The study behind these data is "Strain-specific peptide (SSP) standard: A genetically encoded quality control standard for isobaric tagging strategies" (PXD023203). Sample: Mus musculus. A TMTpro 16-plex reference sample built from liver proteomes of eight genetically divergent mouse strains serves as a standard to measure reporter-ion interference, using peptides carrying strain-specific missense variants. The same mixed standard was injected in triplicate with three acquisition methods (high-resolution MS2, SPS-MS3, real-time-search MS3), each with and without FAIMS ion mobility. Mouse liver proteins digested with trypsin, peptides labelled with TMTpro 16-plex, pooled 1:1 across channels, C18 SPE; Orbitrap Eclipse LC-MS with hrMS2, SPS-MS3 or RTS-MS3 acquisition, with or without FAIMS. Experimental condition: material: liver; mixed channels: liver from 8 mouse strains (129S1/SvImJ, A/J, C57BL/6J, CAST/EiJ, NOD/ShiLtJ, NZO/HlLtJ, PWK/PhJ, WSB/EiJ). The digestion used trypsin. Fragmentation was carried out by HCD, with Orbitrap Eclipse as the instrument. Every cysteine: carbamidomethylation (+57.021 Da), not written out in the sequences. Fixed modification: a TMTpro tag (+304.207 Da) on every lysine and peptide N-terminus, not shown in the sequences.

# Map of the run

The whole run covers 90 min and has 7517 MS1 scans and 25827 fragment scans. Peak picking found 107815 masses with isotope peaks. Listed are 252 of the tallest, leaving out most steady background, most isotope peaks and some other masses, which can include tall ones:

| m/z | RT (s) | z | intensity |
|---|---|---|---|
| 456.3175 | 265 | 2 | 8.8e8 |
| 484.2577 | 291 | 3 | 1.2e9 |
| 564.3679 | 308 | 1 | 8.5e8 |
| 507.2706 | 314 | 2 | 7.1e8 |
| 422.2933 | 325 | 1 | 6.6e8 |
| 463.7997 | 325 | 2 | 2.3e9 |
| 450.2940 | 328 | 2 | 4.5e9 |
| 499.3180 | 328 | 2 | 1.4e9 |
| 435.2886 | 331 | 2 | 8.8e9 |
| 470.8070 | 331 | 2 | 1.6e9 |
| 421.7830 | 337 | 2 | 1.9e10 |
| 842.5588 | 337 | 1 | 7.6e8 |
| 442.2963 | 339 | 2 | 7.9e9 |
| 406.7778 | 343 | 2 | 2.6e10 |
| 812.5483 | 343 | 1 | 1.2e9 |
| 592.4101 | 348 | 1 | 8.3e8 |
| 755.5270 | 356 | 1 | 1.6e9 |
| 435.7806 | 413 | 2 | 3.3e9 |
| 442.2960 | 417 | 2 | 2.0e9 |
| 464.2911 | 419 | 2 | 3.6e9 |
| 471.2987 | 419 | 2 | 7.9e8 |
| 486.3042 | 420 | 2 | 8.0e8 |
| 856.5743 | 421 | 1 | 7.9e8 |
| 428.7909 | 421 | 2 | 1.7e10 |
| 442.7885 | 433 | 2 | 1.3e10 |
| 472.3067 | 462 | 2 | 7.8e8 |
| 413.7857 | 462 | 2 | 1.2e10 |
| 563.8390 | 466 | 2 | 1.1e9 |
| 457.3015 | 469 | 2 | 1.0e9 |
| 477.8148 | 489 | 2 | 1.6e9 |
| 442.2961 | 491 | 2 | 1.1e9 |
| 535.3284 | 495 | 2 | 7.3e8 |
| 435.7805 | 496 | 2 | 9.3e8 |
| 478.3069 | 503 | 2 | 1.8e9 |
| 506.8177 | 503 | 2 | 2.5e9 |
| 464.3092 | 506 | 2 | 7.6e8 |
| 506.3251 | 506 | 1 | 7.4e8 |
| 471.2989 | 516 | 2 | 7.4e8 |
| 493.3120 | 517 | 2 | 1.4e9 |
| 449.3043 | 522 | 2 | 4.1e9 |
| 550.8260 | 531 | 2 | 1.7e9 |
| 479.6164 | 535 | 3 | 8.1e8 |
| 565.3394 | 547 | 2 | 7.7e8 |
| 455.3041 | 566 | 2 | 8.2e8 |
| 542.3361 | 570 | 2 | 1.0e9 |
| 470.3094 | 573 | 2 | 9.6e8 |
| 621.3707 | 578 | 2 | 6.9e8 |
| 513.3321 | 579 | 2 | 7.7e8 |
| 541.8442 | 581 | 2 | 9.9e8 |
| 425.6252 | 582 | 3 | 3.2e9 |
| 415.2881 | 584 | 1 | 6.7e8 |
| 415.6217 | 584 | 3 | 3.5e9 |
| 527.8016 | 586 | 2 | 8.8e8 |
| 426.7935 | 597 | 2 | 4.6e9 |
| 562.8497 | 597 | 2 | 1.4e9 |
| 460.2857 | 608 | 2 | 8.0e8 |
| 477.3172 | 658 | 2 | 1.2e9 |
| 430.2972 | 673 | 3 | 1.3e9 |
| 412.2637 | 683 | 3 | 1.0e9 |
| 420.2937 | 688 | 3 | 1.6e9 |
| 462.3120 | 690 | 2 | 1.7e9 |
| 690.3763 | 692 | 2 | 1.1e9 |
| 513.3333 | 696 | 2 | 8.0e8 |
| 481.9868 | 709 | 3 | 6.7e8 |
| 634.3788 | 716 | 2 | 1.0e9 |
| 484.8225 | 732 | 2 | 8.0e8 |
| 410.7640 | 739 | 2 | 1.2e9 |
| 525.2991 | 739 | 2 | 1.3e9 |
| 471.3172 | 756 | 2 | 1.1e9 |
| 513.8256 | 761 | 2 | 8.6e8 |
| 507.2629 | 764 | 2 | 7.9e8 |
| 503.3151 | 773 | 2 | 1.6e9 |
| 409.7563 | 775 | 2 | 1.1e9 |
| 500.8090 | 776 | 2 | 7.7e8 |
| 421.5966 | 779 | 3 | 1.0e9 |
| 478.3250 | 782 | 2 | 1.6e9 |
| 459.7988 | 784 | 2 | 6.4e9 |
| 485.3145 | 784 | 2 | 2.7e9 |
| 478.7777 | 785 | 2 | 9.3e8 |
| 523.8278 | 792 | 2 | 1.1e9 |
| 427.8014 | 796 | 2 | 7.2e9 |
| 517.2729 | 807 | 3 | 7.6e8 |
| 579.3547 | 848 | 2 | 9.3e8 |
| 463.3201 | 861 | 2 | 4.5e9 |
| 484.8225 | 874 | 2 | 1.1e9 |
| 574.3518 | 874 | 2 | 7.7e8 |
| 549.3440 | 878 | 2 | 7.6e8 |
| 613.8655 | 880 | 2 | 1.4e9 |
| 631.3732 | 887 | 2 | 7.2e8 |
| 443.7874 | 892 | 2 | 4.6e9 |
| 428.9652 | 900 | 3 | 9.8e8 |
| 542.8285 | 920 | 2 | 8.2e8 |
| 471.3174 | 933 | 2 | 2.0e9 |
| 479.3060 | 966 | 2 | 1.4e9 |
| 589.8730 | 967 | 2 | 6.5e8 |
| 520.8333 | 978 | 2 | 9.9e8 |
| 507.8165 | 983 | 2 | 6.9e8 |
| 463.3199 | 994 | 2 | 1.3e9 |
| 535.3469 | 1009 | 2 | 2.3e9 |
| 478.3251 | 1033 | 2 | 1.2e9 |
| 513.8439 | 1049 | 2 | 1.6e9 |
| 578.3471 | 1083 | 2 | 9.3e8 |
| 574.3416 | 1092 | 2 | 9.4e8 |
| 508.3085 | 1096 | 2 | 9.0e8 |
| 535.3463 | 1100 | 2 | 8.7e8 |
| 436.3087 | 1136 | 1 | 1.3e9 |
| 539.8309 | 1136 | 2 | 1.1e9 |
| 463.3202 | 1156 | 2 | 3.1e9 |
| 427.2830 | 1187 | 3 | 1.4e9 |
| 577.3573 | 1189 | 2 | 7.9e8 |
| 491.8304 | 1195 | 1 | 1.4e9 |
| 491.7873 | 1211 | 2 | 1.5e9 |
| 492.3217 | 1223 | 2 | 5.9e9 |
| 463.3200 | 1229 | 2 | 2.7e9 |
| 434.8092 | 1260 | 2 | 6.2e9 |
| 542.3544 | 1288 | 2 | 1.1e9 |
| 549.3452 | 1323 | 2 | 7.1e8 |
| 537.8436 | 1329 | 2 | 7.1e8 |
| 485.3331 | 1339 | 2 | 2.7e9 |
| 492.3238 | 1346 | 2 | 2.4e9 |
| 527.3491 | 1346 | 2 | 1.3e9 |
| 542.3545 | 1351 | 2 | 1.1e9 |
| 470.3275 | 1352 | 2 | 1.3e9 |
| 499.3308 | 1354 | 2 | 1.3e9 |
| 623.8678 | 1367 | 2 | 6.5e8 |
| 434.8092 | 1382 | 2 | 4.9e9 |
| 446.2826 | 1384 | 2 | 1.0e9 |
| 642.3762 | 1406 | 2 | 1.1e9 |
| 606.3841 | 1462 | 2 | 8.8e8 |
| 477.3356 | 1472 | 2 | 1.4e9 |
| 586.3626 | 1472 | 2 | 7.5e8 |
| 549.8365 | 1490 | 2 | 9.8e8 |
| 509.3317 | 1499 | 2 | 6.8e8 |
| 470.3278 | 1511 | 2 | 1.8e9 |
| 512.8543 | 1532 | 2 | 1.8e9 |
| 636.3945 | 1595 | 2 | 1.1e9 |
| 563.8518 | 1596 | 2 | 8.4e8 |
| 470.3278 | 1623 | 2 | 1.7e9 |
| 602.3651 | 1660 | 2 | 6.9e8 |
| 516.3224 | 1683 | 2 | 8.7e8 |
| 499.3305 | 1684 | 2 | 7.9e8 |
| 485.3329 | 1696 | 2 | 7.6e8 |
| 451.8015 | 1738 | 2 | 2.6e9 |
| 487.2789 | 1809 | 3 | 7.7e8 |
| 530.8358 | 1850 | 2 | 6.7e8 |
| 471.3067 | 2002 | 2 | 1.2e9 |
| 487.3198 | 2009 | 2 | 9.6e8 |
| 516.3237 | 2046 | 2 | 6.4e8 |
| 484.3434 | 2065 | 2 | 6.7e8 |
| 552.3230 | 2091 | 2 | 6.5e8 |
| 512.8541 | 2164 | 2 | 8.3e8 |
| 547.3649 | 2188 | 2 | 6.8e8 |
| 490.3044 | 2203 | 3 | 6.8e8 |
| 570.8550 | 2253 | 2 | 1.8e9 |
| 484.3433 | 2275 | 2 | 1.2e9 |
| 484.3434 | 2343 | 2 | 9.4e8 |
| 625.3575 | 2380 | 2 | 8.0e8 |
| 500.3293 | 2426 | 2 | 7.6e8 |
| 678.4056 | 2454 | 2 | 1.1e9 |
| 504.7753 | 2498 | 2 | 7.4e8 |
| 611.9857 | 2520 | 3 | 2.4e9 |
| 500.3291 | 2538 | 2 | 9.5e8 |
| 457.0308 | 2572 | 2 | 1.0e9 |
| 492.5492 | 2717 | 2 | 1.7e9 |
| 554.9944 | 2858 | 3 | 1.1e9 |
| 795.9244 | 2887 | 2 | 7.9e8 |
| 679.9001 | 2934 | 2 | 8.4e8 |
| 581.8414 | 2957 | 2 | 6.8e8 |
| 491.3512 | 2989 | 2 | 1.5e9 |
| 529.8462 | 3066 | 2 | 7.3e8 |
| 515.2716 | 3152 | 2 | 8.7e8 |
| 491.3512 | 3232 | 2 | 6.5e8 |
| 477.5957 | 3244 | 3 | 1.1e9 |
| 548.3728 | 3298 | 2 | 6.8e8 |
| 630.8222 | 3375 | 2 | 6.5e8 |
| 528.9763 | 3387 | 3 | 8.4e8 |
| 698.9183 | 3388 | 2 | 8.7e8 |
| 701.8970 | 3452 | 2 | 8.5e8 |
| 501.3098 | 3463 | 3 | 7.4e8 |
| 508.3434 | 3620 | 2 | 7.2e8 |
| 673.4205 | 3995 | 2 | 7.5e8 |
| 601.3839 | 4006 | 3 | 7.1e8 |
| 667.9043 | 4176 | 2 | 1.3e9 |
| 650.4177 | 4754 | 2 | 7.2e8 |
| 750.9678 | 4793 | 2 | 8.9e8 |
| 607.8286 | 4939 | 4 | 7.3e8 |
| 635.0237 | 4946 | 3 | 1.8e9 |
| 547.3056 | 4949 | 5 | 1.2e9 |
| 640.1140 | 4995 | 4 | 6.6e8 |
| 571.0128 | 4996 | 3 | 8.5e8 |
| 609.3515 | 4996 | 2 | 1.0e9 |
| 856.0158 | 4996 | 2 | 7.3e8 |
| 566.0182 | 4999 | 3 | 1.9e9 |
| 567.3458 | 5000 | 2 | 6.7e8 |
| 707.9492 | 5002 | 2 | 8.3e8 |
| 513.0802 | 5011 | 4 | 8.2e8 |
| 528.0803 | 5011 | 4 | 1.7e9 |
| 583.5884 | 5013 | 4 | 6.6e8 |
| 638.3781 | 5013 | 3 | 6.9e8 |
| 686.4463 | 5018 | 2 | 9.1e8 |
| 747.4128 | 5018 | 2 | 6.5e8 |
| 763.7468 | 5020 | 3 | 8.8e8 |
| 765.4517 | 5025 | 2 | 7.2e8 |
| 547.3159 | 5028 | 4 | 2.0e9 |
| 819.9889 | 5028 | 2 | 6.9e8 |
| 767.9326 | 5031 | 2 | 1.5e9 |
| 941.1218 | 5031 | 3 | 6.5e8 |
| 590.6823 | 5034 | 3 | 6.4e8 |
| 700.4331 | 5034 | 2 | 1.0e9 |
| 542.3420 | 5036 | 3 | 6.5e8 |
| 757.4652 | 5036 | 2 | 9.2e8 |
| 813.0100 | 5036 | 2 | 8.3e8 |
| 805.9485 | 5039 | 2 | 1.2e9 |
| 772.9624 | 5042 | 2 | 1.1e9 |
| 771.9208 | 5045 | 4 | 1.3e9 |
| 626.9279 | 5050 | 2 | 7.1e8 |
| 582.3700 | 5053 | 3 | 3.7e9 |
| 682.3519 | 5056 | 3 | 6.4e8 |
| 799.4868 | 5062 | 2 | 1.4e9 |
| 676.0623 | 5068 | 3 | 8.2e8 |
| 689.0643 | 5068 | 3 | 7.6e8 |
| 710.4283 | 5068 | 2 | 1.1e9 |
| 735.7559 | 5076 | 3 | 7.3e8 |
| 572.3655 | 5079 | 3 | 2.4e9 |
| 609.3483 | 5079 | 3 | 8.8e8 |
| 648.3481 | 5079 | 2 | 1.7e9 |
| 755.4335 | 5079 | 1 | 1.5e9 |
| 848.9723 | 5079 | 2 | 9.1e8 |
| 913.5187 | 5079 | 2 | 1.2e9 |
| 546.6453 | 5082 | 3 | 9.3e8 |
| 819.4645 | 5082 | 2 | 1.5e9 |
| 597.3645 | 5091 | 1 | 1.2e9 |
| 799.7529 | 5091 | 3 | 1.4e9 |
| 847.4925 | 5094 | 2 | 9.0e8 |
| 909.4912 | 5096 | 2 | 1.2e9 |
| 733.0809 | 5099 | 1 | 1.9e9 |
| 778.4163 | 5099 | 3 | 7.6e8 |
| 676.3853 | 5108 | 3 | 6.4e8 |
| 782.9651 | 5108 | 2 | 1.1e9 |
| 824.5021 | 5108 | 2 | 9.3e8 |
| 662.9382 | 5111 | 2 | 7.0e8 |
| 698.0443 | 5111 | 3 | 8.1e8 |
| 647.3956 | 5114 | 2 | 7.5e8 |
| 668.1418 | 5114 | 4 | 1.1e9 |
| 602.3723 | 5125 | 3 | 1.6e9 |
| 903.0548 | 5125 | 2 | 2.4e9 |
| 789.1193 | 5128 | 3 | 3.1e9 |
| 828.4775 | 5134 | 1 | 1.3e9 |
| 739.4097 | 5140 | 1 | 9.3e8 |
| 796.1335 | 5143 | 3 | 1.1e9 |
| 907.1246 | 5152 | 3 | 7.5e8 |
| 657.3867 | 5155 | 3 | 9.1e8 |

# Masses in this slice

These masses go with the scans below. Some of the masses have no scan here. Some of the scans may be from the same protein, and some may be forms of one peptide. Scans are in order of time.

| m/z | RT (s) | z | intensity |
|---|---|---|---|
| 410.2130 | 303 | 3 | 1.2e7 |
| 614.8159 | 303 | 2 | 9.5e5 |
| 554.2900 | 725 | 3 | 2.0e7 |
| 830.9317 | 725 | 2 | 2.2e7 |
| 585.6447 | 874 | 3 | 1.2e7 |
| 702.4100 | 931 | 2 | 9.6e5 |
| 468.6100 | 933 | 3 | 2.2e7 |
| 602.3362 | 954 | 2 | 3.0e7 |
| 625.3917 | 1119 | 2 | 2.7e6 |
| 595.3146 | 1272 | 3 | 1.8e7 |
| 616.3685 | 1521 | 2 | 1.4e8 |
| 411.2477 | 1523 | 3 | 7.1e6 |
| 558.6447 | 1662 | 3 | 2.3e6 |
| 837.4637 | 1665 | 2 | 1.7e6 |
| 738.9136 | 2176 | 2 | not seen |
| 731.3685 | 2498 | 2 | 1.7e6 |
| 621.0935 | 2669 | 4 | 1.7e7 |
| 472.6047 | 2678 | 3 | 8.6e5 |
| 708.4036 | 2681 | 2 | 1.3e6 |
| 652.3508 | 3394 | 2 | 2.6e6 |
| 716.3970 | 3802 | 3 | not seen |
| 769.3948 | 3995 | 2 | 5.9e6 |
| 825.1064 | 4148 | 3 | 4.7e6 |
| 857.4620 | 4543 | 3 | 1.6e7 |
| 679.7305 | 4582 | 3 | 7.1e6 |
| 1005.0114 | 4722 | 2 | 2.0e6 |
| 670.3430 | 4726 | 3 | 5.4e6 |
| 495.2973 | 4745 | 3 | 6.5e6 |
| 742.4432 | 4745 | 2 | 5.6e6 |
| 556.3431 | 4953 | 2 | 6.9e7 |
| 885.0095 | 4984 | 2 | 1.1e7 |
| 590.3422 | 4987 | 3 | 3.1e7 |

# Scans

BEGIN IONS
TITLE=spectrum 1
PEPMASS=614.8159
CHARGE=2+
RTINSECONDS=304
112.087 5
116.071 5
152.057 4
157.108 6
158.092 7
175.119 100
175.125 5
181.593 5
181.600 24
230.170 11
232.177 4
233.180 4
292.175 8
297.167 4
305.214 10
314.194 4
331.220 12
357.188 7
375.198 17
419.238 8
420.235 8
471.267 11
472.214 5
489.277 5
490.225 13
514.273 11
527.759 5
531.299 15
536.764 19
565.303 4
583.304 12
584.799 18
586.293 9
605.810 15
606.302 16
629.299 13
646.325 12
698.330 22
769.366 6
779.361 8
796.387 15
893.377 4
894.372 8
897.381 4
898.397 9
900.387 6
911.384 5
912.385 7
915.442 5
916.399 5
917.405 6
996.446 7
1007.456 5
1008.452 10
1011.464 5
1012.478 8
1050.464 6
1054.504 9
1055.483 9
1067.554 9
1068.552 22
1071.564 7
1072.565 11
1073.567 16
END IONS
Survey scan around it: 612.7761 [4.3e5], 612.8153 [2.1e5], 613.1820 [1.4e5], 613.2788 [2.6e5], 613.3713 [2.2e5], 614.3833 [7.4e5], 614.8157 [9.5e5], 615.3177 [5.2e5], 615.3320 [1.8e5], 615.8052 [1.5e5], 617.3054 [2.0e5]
Labelled peaks:
y1: 175.12
y2: 331.22
y4: 531.30
y5: 646.33
b2: 583.30
b3: 698.33
b4: 769.37
b6: 1054.50
b6^2+: 527.76
y1-H2O: 157.11
y1-NH3: 158.09
y2-NH3: 314.19
y4-NH3: 514.27
y5-NH3: 629.30
p-H2O^2+: 605.81
p-NH3^2+: 606.30
int(AER): 357.19
int(DAER): 472.21
immonium R-NH3: 112.09
intact tag: 305.21
Candidate sequences:
1) YDDAERR - 99%

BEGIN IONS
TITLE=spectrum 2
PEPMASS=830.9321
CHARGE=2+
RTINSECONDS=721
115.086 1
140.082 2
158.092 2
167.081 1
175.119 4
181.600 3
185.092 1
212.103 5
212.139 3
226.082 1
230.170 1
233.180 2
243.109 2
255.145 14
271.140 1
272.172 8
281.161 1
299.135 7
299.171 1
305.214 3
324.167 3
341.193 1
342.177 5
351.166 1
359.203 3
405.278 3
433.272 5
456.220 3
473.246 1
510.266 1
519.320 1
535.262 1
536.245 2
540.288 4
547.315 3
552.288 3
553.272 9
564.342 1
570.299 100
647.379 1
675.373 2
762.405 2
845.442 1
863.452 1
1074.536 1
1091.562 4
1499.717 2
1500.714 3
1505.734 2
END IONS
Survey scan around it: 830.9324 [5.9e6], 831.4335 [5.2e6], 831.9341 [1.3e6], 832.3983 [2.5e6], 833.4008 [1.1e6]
Labelled peaks:
y1: 175.12
y2: 272.17
y3: 359.20
y4: 473.25
y5: 570.30
b1: 433.27
b2: 547.32
b3: 675.37
b4: 762.41
b5: 863.45
b7: 1091.56
y1-NH3: 158.09
y2-NH3: 255.15
y3-H2O: 341.19
y3-NH3: 342.18
y4-NH3: 456.22
y5-H2O: 552.29
y5-NH3: 553.27
b5-H2O: 845.44
b7-NH3: 1074.54
a1: 405.28
a2: 519.32
a3: 647.38
int(SP-H2O): 167.08
int(SP): 185.09
int(PN): 212.10
int(NQ): 243.11
int(PNS): 299.14
intact tag: 305.21
Candidate sequences:
1) QNQSTLDPNSPR - 99%

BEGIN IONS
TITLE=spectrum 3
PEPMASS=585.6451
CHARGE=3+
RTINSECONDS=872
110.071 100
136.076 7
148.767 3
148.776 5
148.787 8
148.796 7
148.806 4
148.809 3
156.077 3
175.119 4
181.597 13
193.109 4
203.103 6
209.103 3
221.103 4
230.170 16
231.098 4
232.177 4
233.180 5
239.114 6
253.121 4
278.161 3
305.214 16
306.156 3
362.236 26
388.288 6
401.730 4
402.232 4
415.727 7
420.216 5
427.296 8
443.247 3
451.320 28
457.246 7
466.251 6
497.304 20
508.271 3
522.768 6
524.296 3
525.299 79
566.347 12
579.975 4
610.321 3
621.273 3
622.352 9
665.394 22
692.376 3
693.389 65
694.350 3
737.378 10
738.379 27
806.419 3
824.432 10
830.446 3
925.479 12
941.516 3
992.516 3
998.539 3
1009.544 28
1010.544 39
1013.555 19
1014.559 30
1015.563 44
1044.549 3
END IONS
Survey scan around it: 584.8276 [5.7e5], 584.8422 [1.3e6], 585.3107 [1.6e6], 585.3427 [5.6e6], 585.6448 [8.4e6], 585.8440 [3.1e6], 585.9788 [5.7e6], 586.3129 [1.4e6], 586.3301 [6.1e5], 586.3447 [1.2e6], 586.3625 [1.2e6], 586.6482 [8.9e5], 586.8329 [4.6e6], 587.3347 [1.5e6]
Labelled peaks:
y1: 451.32
y2: 566.35
y4: 824.43
y5: 925.48
b1: 362.24
b2: 525.30
b3: 622.35
b4: 693.39
b5: 830.45
b5^2+: 415.73
b6^2+: 466.25
y4-H2O: 806.42
y6-H2O^2+: 522.77
b6-H2O^2+: 457.25
a2: 497.30
a4: 665.39
int(TE-CO): 203.10
int(AH): 209.10
int(HT-H2O): 221.10
int(TE): 231.10
int(HT): 239.11
int(PAH): 306.16
immonium H: 110.07
immonium Y: 136.08
intact tag: 305.21
Candidate sequences:
1) GYPAHTEEDK - 99%

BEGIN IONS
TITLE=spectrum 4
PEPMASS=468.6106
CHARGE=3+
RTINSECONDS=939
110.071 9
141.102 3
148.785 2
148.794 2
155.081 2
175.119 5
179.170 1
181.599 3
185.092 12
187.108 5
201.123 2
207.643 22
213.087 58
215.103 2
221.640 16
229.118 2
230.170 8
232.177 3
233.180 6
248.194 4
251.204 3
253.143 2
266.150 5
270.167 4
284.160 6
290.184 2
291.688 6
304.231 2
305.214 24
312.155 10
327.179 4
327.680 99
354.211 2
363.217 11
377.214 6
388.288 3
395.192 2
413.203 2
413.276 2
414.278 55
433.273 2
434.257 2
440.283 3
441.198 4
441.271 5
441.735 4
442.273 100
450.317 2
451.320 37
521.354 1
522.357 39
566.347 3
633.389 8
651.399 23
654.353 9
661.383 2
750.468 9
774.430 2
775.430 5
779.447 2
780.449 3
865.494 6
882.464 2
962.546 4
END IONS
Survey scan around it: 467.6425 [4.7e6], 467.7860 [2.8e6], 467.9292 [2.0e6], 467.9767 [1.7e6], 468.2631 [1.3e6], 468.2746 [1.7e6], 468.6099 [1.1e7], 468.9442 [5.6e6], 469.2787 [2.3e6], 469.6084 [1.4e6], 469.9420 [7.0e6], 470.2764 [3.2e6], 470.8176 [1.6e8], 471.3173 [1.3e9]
Labelled peaks:
y1: 451.32
y2: 522.36
y3: 651.40
y4: 750.47
y5: 865.49
y6: 962.55
b1: 442.27
b1^2+: 221.64
b2^2+: 270.17
b3: 654.35
b3^2+: 327.68
b4^2+: 377.21
b5: 882.46
b5^2+: 441.74
y3-H2O: 633.39
a1: 414.28
int(PD-CO): 185.09
int(DV-CO): 187.11
int(VE-CO): 201.12
int(PD): 213.09
int(DV): 215.10
int(VE): 229.12
int(PDV): 312.16
int(PDVE): 441.20
immonium H: 110.07
intact tag: 305.21
Candidate sequences:
1) HPDVEAK - 99%

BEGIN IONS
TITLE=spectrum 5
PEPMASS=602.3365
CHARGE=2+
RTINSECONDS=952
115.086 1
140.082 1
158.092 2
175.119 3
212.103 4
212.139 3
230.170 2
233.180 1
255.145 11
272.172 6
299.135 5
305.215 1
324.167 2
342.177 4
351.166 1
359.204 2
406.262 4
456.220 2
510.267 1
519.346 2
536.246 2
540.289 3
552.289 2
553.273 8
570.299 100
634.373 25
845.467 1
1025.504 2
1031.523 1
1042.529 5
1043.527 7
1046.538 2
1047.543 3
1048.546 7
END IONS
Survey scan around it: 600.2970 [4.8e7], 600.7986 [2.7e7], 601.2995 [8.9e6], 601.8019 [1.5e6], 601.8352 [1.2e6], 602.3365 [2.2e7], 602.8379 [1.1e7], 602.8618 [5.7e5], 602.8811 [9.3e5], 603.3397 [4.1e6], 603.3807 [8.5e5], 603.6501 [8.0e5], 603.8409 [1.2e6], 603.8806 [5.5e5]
Against scan 2, this peptide measures about 457.19 Da lighter. Shared peaks include that scan's y1, y2, y3 and y5. Shifted by that mass: scan 2's b5 to 406.26 (b1 here), b7 to 634.37 (b3 here).
Labelled peaks:
y1: 175.12
y2: 272.17
y3: 359.20
y5: 570.30
b1: 406.26
b2: 519.35
b3: 634.37
b5: 845.47
y1-NH3: 158.09
y2-NH3: 255.15
y3-NH3: 342.18
y4-NH3: 456.22
y5-H2O: 552.29
y5-NH3: 553.27
int(PN): 212.10
int(PNS): 299.14
intact tag: 305.22
Candidate sequences:
1) TLDPNSPR - 99%

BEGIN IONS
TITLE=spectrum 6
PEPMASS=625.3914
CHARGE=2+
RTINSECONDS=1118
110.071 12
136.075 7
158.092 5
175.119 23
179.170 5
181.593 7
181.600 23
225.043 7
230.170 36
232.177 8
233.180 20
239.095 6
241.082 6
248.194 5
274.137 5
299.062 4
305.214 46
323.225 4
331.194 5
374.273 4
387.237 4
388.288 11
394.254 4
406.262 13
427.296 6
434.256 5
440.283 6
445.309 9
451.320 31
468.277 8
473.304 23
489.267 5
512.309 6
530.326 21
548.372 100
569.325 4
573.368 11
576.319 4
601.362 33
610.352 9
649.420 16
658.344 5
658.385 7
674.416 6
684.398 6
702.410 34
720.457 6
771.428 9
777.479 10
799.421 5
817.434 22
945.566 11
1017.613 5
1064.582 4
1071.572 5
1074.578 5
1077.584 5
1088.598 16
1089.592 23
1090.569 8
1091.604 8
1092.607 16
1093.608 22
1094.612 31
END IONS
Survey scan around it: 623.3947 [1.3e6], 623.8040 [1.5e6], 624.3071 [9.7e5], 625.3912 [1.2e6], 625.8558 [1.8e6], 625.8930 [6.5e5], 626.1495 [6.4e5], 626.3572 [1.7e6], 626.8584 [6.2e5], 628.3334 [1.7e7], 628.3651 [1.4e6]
Labelled peaks:
y1: 451.32
y2: 548.37
y3: 649.42
y4: 720.46
y5: 777.48
b2: 473.30
b3: 530.33
b4: 601.36
b5: 702.41
b5-H2O: 684.40
a1: 374.27
a2: 445.31
a4: 573.37
a5: 674.42
intact tag: 305.21
Candidate sequences:
1) PAGATPK - 98%

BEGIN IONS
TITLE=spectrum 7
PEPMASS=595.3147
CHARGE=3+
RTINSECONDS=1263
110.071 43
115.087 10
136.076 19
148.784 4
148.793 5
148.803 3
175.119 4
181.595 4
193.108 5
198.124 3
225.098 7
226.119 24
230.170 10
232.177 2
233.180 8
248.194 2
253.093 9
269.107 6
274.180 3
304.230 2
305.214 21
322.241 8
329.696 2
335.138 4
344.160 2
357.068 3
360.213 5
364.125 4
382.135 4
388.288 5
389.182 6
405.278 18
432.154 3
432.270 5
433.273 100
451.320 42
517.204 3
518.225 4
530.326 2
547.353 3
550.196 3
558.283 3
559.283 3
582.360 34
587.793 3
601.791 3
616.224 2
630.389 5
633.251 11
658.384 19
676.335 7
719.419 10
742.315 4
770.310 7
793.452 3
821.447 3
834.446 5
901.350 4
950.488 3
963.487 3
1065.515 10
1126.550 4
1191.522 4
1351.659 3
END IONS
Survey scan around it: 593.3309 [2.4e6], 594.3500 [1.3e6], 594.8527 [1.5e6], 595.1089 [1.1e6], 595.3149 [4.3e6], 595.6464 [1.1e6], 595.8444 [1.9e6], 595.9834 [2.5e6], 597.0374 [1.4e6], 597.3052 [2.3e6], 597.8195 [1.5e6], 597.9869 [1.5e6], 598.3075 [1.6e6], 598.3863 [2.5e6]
Labelled peaks:
y1: 451.32
y2: 582.36
y3: 719.42
y3^2+: 360.21
y4: 834.45
y5: 963.49
y6: 1126.55
y8: 1351.66
y8^2+: 676.34
b1: 433.27
b2: 530.33
b3: 658.38
b4: 821.45
b5: 950.49
b6: 1065.52
b7^2+: 601.79
a1: 405.28
a3: 630.39
a4: 793.45
int(PQ-CO): 198.12
int(DH-CO): 225.10
int(PQ): 226.12
int(DH): 253.09
int(HM): 269.11
int(EDH-H2O): 364.13
int(EDH): 382.14
int(PQY): 389.18
int(PQYE): 518.23
int(PQYED): 633.25
int(PQYEDH): 770.31
immonium H: 110.07
immonium Y: 136.08
intact tag: 305.21
Candidate sequences:
1) QPQYEDHMK - 99%

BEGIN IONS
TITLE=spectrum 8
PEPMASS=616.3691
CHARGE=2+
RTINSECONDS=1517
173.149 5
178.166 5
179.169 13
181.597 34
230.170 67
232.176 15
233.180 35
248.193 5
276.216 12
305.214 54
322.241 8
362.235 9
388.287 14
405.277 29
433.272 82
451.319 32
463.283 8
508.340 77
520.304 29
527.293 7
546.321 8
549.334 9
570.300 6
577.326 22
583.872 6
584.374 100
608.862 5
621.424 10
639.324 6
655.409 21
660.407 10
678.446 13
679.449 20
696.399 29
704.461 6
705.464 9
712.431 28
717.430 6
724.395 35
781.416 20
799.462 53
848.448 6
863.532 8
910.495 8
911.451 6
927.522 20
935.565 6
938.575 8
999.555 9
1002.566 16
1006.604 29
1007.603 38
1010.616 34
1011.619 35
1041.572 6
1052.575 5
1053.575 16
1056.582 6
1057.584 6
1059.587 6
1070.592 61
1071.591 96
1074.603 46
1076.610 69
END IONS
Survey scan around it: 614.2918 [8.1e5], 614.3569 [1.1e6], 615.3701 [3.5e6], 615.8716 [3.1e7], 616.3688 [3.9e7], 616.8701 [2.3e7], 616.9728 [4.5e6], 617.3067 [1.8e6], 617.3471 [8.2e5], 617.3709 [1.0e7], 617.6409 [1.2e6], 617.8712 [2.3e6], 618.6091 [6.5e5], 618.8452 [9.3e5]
Labelled peaks:
y1: 451.32
y2: 508.34
y3: 655.41
y4: 712.43
b2: 463.28
b3: 520.30
b4: 577.33
b5: 724.40
b6: 781.42
a4: 549.33
a5: 696.40
intact tag: 305.21
Candidate sequences:
1) ASGGFGK - 99%

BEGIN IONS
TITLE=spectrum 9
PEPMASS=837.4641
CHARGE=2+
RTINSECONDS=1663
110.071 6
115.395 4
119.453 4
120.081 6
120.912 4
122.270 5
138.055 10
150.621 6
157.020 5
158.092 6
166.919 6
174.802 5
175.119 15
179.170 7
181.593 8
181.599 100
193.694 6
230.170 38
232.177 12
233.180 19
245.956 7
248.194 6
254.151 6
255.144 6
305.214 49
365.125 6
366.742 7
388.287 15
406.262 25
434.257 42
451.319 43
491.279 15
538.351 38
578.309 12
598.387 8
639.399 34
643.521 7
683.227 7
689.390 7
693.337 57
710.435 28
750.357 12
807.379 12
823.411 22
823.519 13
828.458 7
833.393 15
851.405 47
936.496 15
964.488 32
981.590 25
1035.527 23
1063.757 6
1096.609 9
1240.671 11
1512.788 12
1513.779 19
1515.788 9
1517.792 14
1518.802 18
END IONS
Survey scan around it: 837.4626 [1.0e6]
Labelled peaks:
y1: 451.32
y2: 538.35
y3: 639.40
y4: 710.44
y5: 823.52
y7: 981.59
y8: 1096.61
y10: 1240.67
b1: 434.26
b2: 491.28
b3: 578.31
b4: 693.34
b5: 750.36
b6: 851.41
b7: 964.49
b8: 1035.53
b6-H2O: 833.39
a1: 406.26
a6: 823.41
a7: 936.50
p-H2O^2+: 828.46
intact tag: 305.21
Candidate sequences:
1) EGSDGTLATSK - 99%

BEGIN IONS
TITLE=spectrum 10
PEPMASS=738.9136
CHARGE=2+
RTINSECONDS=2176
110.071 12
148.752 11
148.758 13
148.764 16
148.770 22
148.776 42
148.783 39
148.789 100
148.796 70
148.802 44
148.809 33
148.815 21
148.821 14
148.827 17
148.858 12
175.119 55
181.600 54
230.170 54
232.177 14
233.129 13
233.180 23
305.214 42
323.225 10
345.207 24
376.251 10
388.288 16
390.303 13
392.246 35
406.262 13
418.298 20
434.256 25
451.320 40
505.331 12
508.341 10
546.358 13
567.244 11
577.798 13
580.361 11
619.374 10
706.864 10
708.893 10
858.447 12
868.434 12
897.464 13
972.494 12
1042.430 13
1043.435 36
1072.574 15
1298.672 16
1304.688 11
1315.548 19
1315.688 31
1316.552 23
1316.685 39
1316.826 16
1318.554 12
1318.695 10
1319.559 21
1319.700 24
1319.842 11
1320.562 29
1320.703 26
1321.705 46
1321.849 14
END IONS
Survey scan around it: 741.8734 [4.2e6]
Labelled peaks:
y1: 451.32
y2: 580.36
y4: 858.45
y5: 972.49
b1: 392.25
b2: 505.33
b3: 619.37
b5: 897.46
intact tag: 305.21
Candidate sequences:
1) SINYDEK - 90%

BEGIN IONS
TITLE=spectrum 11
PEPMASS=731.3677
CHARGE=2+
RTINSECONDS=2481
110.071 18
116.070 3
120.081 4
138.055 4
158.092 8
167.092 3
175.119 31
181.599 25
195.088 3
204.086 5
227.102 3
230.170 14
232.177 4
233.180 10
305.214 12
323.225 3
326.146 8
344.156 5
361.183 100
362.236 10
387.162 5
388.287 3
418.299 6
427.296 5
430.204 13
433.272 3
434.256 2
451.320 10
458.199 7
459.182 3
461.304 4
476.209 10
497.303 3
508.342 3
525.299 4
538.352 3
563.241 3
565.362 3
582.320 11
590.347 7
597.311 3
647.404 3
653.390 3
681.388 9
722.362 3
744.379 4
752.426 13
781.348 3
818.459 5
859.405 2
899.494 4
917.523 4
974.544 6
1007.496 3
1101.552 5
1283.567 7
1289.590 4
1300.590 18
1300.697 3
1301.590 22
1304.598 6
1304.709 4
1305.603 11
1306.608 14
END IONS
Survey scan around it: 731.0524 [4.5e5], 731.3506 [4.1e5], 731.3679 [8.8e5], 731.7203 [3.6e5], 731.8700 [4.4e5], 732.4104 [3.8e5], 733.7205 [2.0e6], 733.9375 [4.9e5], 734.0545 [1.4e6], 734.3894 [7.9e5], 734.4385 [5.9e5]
Labelled peaks:
y1: 175.12
y3: 361.18
y4: 476.21
y5: 563.24
y7: 781.35
b1: 362.24
b2: 525.30
b3: 582.32
b4: 681.39
b5: 752.43
b6: 899.49
b8: 1101.55
y1-NH3: 158.09
y3-NH3: 344.16
y4-H2O: 458.20
y4-NH3: 459.18
a2: 497.30
a4: 653.39
p-H2O^2+: 722.36
immonium F: 120.08
intact tag: 305.21
Candidate sequences:
1) GYGVAFSN(+0.98)GER - 99%

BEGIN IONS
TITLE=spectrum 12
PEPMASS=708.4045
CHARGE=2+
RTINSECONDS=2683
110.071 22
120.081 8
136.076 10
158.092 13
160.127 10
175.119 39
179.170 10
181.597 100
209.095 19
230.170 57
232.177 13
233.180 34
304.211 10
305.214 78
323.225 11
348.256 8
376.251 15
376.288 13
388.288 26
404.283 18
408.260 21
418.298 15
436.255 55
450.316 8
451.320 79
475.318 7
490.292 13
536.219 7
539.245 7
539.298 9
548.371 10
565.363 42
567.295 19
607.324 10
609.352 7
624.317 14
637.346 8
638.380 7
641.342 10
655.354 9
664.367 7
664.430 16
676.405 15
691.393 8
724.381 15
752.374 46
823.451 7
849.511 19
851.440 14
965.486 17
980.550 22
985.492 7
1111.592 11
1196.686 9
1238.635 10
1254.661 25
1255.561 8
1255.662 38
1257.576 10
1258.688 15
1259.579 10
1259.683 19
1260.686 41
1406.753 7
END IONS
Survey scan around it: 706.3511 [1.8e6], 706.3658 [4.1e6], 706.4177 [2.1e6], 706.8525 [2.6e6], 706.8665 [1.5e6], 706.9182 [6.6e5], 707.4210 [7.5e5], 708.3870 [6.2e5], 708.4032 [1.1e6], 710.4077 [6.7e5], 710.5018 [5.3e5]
Labelled peaks:
y1: 451.32
y2: 565.36
y3: 664.43
y5: 849.51
y6: 980.55
b1: 436.26
b2: 567.30
b3: 624.32
b4: 752.37
b5: 851.44
b6: 965.49
a1: 408.26
a2: 539.30
a4: 724.38
a5: 823.45
intact tag: 305.21
Candidate sequences:
1) MMGQVNK - 99%

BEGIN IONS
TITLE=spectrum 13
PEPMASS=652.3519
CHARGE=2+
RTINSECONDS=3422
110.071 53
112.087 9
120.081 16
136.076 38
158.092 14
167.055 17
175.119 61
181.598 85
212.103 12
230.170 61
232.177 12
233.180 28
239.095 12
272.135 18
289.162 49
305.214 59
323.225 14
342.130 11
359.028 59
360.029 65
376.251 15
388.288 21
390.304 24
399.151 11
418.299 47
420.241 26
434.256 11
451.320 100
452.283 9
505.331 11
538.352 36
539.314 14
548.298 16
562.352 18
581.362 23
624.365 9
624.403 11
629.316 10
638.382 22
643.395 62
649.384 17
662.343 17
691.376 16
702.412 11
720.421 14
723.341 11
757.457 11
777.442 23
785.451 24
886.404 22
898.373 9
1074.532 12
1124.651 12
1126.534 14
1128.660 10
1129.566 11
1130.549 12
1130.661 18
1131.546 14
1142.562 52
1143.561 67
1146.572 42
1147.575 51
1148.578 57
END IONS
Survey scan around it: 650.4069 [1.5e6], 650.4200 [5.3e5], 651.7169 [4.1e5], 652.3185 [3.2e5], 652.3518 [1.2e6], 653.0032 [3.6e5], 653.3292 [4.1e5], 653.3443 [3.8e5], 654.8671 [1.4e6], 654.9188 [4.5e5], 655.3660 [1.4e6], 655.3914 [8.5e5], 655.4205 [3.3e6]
Labelled peaks:
y1: 175.12
y2: 289.16
y6: 723.34
y7: 886.40
b1: 418.30
b2: 581.36
b3: 638.38
b4: 785.45
y1-NH3: 158.09
y2-NH3: 272.14
a1: 390.30
a4: 757.46
immonium R-NH3: 112.09
immonium F: 120.08
immonium Y: 136.08
intact tag: 305.21
Candidate sequences:
1) LYGFTENR - 99%

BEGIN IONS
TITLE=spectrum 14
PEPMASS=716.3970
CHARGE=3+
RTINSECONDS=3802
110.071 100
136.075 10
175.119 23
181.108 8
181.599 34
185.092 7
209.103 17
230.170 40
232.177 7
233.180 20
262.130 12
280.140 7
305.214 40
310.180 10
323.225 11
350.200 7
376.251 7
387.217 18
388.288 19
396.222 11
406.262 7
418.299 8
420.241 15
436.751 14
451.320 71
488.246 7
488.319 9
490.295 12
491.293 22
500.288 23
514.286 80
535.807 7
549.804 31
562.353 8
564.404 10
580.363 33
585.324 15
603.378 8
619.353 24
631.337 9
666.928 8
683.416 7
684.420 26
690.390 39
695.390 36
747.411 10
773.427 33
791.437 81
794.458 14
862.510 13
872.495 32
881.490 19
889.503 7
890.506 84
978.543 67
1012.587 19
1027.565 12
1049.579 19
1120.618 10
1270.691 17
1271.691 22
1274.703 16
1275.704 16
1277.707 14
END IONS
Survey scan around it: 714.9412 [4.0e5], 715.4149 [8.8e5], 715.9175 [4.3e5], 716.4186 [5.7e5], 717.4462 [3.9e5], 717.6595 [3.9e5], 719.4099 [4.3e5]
Labelled peaks:
y1: 451.32
y2: 580.36
y3: 695.39
y4: 794.46
y5: 881.49
y6: 978.54
y7: 1049.58
y8: 1120.62
b1: 491.29
b2: 619.35
b3: 690.39
b4: 791.44
b5: 890.51
b6: 1027.57
b6^2+: 514.29
b7^2+: 549.80
b8^2+: 585.32
y2-H2O: 562.35
b4-H2O: 773.43
b5-H2O: 872.50
a5: 862.51
int(HA-CO): 181.11
int(PS): 185.09
int(HA): 209.10
int(HAA): 280.14
immonium H: 110.07
intact tag: 305.21
Candidate sequences:
1) WQATVHAAPSVDEK - 99%

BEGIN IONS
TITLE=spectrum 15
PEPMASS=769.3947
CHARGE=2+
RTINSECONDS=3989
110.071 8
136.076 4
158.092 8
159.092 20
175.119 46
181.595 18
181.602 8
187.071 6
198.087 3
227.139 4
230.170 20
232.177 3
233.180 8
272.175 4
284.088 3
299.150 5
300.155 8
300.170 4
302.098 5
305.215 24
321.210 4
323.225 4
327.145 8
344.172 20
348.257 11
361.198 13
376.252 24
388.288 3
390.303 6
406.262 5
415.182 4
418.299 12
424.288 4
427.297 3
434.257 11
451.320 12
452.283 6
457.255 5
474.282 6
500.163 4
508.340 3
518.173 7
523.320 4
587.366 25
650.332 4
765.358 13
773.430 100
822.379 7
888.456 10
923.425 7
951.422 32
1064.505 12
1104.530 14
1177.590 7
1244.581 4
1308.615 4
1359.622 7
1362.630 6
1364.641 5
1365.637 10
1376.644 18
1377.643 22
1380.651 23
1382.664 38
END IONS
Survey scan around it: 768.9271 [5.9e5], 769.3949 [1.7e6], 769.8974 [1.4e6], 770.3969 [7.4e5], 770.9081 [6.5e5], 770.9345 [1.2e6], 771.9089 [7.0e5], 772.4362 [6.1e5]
Labelled peaks:
y1: 175.12
y2: 361.20
y3: 474.28
y4: 587.37
y6: 773.43
y7: 888.46
y9: 1104.53
b1: 434.26
b3: 650.33
b4: 765.36
b5: 822.38
b6: 951.42
b7: 1064.51
b8: 1177.59
y1-NH3: 158.09
y2-NH3: 344.17
y3-NH3: 457.26
a1: 406.26
a6: 923.43
int(GE): 187.07
int(LW-CO): 272.18
int(EDG-H2O): 284.09
int(GEL): 300.16
int(LW): 300.17
int(EDG): 302.10
int(DGEL): 415.18
immonium W: 159.09
intact tag: 305.22
Candidate sequences:
1) ESEDGELLWR - 99%

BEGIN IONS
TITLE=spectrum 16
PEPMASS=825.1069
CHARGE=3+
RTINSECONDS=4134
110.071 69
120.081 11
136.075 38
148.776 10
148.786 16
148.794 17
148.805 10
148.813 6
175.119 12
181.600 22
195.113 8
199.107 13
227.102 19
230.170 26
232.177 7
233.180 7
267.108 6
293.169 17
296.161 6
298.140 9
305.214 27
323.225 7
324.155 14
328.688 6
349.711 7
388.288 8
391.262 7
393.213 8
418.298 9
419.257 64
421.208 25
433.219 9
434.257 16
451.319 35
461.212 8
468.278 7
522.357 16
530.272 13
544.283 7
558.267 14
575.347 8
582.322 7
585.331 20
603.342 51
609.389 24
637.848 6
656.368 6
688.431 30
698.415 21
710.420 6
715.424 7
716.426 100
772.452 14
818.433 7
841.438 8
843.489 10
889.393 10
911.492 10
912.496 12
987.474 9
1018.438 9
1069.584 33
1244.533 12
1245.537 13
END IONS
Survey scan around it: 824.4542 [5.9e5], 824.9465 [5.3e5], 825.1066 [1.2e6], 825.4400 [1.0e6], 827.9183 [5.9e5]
Labelled peaks:
y1: 451.32
y2: 522.36
y3: 609.39
y4: 772.45
y5: 843.49
y7: 1069.58
b1: 419.26
b3: 603.34
b4: 716.43
b3-H2O: 585.33
b4-H2O: 698.42
a1: 391.26
a3: 575.35
a4: 688.43
int(PP): 195.11
int(PE-CO): 199.11
int(PE): 227.10
int(EH): 267.11
int(PEA): 298.14
int(PPE): 324.16
int(PPPE): 421.21
int(PPEH): 461.21
int(PPPEH): 558.27
immonium H: 110.07
immonium Y: 136.08
intact tag: 305.21
Candidate sequences:
1) NPSLPPPEHMPEAYSAK - 99%

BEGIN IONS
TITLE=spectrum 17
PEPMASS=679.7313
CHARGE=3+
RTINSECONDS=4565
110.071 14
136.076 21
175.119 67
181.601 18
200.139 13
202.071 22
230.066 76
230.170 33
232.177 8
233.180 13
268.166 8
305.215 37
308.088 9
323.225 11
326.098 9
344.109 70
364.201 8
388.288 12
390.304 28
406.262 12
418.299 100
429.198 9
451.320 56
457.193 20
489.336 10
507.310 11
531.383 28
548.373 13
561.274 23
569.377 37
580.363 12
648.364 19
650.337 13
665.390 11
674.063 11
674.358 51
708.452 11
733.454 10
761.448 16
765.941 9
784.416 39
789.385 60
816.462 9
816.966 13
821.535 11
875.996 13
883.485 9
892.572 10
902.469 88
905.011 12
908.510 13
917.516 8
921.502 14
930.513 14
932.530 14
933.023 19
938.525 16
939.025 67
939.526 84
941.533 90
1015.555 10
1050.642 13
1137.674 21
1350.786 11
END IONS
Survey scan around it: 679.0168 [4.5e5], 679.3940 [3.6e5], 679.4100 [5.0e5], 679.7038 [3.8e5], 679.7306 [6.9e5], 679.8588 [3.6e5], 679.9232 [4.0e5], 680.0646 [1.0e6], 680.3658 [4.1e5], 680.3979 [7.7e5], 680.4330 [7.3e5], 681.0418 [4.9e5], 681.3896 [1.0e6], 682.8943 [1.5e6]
Labelled peaks:
y1: 175.12
y5: 569.38
y15^2+: 765.94
y16^2+: 816.46
b1: 406.26
b2: 507.31
b5: 784.42
b6: 883.49
y6-NH3: 708.45
y7-NH3: 821.54
y8-NH3: 892.57
y10-NH3: 1050.64
y11-NH3: 1137.67
y14-NH3: 1350.79
immonium Y: 136.08
intact tag: 305.22
y16^2+ 13C: 816.97
Candidate sequences:
1) TTYGGVSGTAIRPIALR - 90%

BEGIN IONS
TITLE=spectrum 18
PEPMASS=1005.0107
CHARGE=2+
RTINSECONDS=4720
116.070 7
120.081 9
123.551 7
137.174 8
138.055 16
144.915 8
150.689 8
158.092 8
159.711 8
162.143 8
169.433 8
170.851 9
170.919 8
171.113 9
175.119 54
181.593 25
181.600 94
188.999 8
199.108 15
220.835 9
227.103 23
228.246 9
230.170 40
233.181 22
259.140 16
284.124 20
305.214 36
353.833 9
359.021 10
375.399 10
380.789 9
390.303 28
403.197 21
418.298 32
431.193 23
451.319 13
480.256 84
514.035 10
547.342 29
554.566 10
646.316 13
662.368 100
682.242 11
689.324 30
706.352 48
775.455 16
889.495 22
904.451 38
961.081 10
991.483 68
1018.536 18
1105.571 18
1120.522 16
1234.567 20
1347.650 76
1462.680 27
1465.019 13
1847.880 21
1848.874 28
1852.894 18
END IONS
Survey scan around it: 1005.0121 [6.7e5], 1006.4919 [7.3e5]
Labelled peaks:
y1: 175.12
y4: 480.26
y6: 706.35
y8: 904.45
y9: 991.48
y10: 1120.52
y11: 1234.57
y12: 1347.65
y13: 1462.68
b1: 418.30
b2: 547.34
b3: 662.37
b4: 775.46
b5: 889.50
b6: 1018.54
b7: 1105.57
y1-NH3: 158.09
y2-NH3: 259.14
y6-NH3: 689.32
a1: 390.30
int(PT-CO): 171.11
int(PT): 199.11
int(PE): 227.10
int(PEG): 284.12
int(PEGF): 431.19
immonium F: 120.08
intact tag: 305.21
Candidate sequences:
1) LEDINESPTPEGFTR - 99%

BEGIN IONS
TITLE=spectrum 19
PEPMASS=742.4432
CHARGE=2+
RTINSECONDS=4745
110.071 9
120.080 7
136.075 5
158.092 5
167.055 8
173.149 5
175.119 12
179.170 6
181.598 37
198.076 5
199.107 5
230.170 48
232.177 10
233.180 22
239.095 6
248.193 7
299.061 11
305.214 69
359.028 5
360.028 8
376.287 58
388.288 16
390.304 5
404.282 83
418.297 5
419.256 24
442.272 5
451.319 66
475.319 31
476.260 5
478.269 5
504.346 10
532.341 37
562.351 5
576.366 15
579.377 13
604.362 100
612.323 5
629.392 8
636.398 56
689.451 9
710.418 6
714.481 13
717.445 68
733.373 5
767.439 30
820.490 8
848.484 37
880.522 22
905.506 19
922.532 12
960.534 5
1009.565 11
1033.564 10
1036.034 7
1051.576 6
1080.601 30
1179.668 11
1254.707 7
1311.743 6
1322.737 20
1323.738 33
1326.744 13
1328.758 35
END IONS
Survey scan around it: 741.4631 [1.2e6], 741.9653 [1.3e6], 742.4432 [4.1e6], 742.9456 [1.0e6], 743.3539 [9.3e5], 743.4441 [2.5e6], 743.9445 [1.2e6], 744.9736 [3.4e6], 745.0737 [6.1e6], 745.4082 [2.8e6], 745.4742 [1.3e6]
Labelled peaks:
y1: 451.32
y2: 579.38
y3: 636.40
y4: 767.44
y5: 880.52
y6: 1009.57
y7: 1080.60
b1: 404.28
b2: 475.32
b3: 604.36
b4: 717.45
b5: 848.48
b6: 905.51
b7: 1033.56
y2-NH3: 562.35
a1: 376.29
a3: 576.37
a4: 689.45
a5: 820.49
intact tag: 305.21
Candidate sequences:
1) VAELMGQK - 99%

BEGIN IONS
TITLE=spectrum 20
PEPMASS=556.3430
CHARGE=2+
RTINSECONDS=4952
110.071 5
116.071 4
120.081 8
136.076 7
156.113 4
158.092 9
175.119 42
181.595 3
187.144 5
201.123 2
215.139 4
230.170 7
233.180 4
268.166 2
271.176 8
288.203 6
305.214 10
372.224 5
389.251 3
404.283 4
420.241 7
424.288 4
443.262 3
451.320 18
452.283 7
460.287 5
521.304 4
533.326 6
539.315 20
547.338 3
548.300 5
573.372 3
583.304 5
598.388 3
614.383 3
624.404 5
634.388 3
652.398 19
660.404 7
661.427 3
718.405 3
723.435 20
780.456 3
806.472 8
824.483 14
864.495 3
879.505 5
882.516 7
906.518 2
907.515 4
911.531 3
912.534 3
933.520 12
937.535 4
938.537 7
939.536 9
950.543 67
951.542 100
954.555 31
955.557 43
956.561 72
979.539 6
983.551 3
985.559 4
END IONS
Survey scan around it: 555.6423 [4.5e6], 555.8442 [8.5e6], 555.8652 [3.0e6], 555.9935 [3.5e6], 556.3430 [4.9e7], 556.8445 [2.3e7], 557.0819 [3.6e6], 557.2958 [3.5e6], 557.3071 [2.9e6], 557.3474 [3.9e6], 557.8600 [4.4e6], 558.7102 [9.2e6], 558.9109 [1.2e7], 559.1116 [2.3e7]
Labelled peaks:
y1: 175.12
y2: 288.20
y3: 389.25
y4: 460.29
y5: 573.37
y6: 660.40
b1: 452.28
b2: 539.32
b3: 652.40
b4: 723.44
b5: 824.48
y1-NH3: 158.09
y2-NH3: 271.18
y3-NH3: 372.22
y4-NH3: 443.26
b2-H2O: 521.30
b3-H2O: 634.39
b5-H2O: 806.47
a1: 424.29
a3: 624.40
p-H2O^2+: 547.34
immonium F: 120.08
intact tag: 305.21
Candidate sequences:
1) FSIATLR - 99%

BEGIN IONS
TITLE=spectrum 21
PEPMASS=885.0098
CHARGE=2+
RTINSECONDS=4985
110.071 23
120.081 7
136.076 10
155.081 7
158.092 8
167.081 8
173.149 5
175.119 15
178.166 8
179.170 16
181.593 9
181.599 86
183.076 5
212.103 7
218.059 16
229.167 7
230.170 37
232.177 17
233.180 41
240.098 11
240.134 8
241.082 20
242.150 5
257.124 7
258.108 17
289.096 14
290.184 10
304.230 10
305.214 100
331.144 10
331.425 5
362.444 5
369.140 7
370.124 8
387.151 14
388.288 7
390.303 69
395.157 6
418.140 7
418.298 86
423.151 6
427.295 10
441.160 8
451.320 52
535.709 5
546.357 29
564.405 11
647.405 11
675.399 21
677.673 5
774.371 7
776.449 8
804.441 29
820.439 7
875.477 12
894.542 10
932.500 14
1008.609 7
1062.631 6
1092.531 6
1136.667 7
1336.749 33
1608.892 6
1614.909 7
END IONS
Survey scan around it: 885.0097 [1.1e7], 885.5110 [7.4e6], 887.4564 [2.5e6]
Labelled peaks:
y1: 451.32
y2: 564.41
y5: 894.54
b1: 418.30
b2: 546.36
b3: 675.40
b4: 804.44
b5: 875.48
b6: 932.50
b7: 1092.53
a1: 390.30
a3: 647.41
a4: 776.45
int(EAG-H2O): 240.10
int(EAG): 258.11
int(AGC): 289.10
int(GCL): 331.14
int(QEE-H2O): 369.14
int(QEE): 387.15
int(EAGC): 418.14
intact tag: 305.21
Candidate sequences:
1) IQEEAGCLIK - 99%

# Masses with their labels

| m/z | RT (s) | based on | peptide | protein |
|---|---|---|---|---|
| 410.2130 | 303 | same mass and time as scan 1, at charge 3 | YDDAERR | Eef1d |
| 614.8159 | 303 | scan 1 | YDDAERR | Eef1d |
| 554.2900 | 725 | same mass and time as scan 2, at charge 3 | QNQSTLDPNSPR | Cyp2a12 |
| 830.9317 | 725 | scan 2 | QNQSTLDPNSPR | Cyp2a12 |
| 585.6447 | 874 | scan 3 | GYPAHTEEDK | Rmdn1 |
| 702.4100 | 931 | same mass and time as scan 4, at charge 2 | HPDVEAK | Cyp2a12 |
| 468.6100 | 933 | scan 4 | HPDVEAK | Cyp2a12 |
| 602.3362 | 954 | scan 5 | TLDPNSPR | Cyp2a12 (or a close relative) |
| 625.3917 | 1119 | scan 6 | PAGATPK | H1-5 |
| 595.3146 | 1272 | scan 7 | QPQYEDHMK | Cyp2a12 |
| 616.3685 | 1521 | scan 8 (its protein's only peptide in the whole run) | ASGGFGK | Shoc2 (rests on one peptide) |
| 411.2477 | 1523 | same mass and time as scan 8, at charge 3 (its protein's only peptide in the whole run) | ASGGFGK | Shoc2 (rests on one peptide) |
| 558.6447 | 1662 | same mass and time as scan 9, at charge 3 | EGSDGTLATSK | Srpra |
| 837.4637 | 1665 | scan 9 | EGSDGTLATSK | Srpra |
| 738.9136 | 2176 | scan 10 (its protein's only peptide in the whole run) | SINYDEK | Ubr4 (rests on one peptide) |
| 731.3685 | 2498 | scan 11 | GYGVAFSN(+0.98)GER | Cyp2a12 |
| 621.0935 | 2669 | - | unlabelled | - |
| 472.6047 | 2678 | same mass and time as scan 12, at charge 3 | MMGQVNK | Cyp2a12 |
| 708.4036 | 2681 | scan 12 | MMGQVNK | Cyp2a12 |
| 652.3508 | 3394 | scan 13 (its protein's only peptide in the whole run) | LYGFTENR | Mrpl44 (rests on one peptide) |
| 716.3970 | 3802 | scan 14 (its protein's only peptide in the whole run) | WQATVHAAPSVDEK | Mrps30 (rests on one peptide) |
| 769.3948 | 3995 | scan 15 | ESEDGELLWR | Rmdn1 |
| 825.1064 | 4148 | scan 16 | NPSLPPPEHMPEAYSAK | Dpyd |
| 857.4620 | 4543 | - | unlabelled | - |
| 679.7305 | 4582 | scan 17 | TTYGGVSGTAIRPIALR | Dpyd |
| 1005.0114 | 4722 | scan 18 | LEDINESPTPEGFTR | Cyp2a12 |
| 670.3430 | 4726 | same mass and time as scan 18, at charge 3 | LEDINESPTPEGFTR | Cyp2a12 |
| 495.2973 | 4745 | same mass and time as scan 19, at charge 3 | VAELMGQK | Dpyd |
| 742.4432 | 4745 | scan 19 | VAELMGQK | Dpyd |
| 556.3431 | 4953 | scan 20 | FSIATLR | Cyp2a12 (or a close relative) |
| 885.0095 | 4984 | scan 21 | IQEEAGCLIK | Cyp2a12 |
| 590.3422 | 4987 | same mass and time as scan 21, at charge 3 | IQEEAGCLIK | Cyp2a12 |

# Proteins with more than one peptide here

- Scans 2, 4, 5, 7, 11, 12, 18, 20 and 21: 9 peptides of Cytochrome P450 2A12 (Cyp2a12, P56593). These scans cover residues 112-122, 129-135, 148-157, 203-209, 253-264, 318-324, 338-346 and 466-480 of its 492 residues. 2 of the peptides could also come from a close relative.
- Scans 3 and 15: 2 peptides of Regulator of microtubule dynamics protein 1 (Rmdn1, Q9DCV4). These scans cover residues 106-115 and 283-292 of its 305 residues.
- Scans 16, 17 and 19: 3 peptides of Dihydropyrimidine dehydrogenase [NADP(+)] (Dpyd, Q8CHR6). These scans cover residues 173-189, 760-776 and 868-875 of its 1025 residues.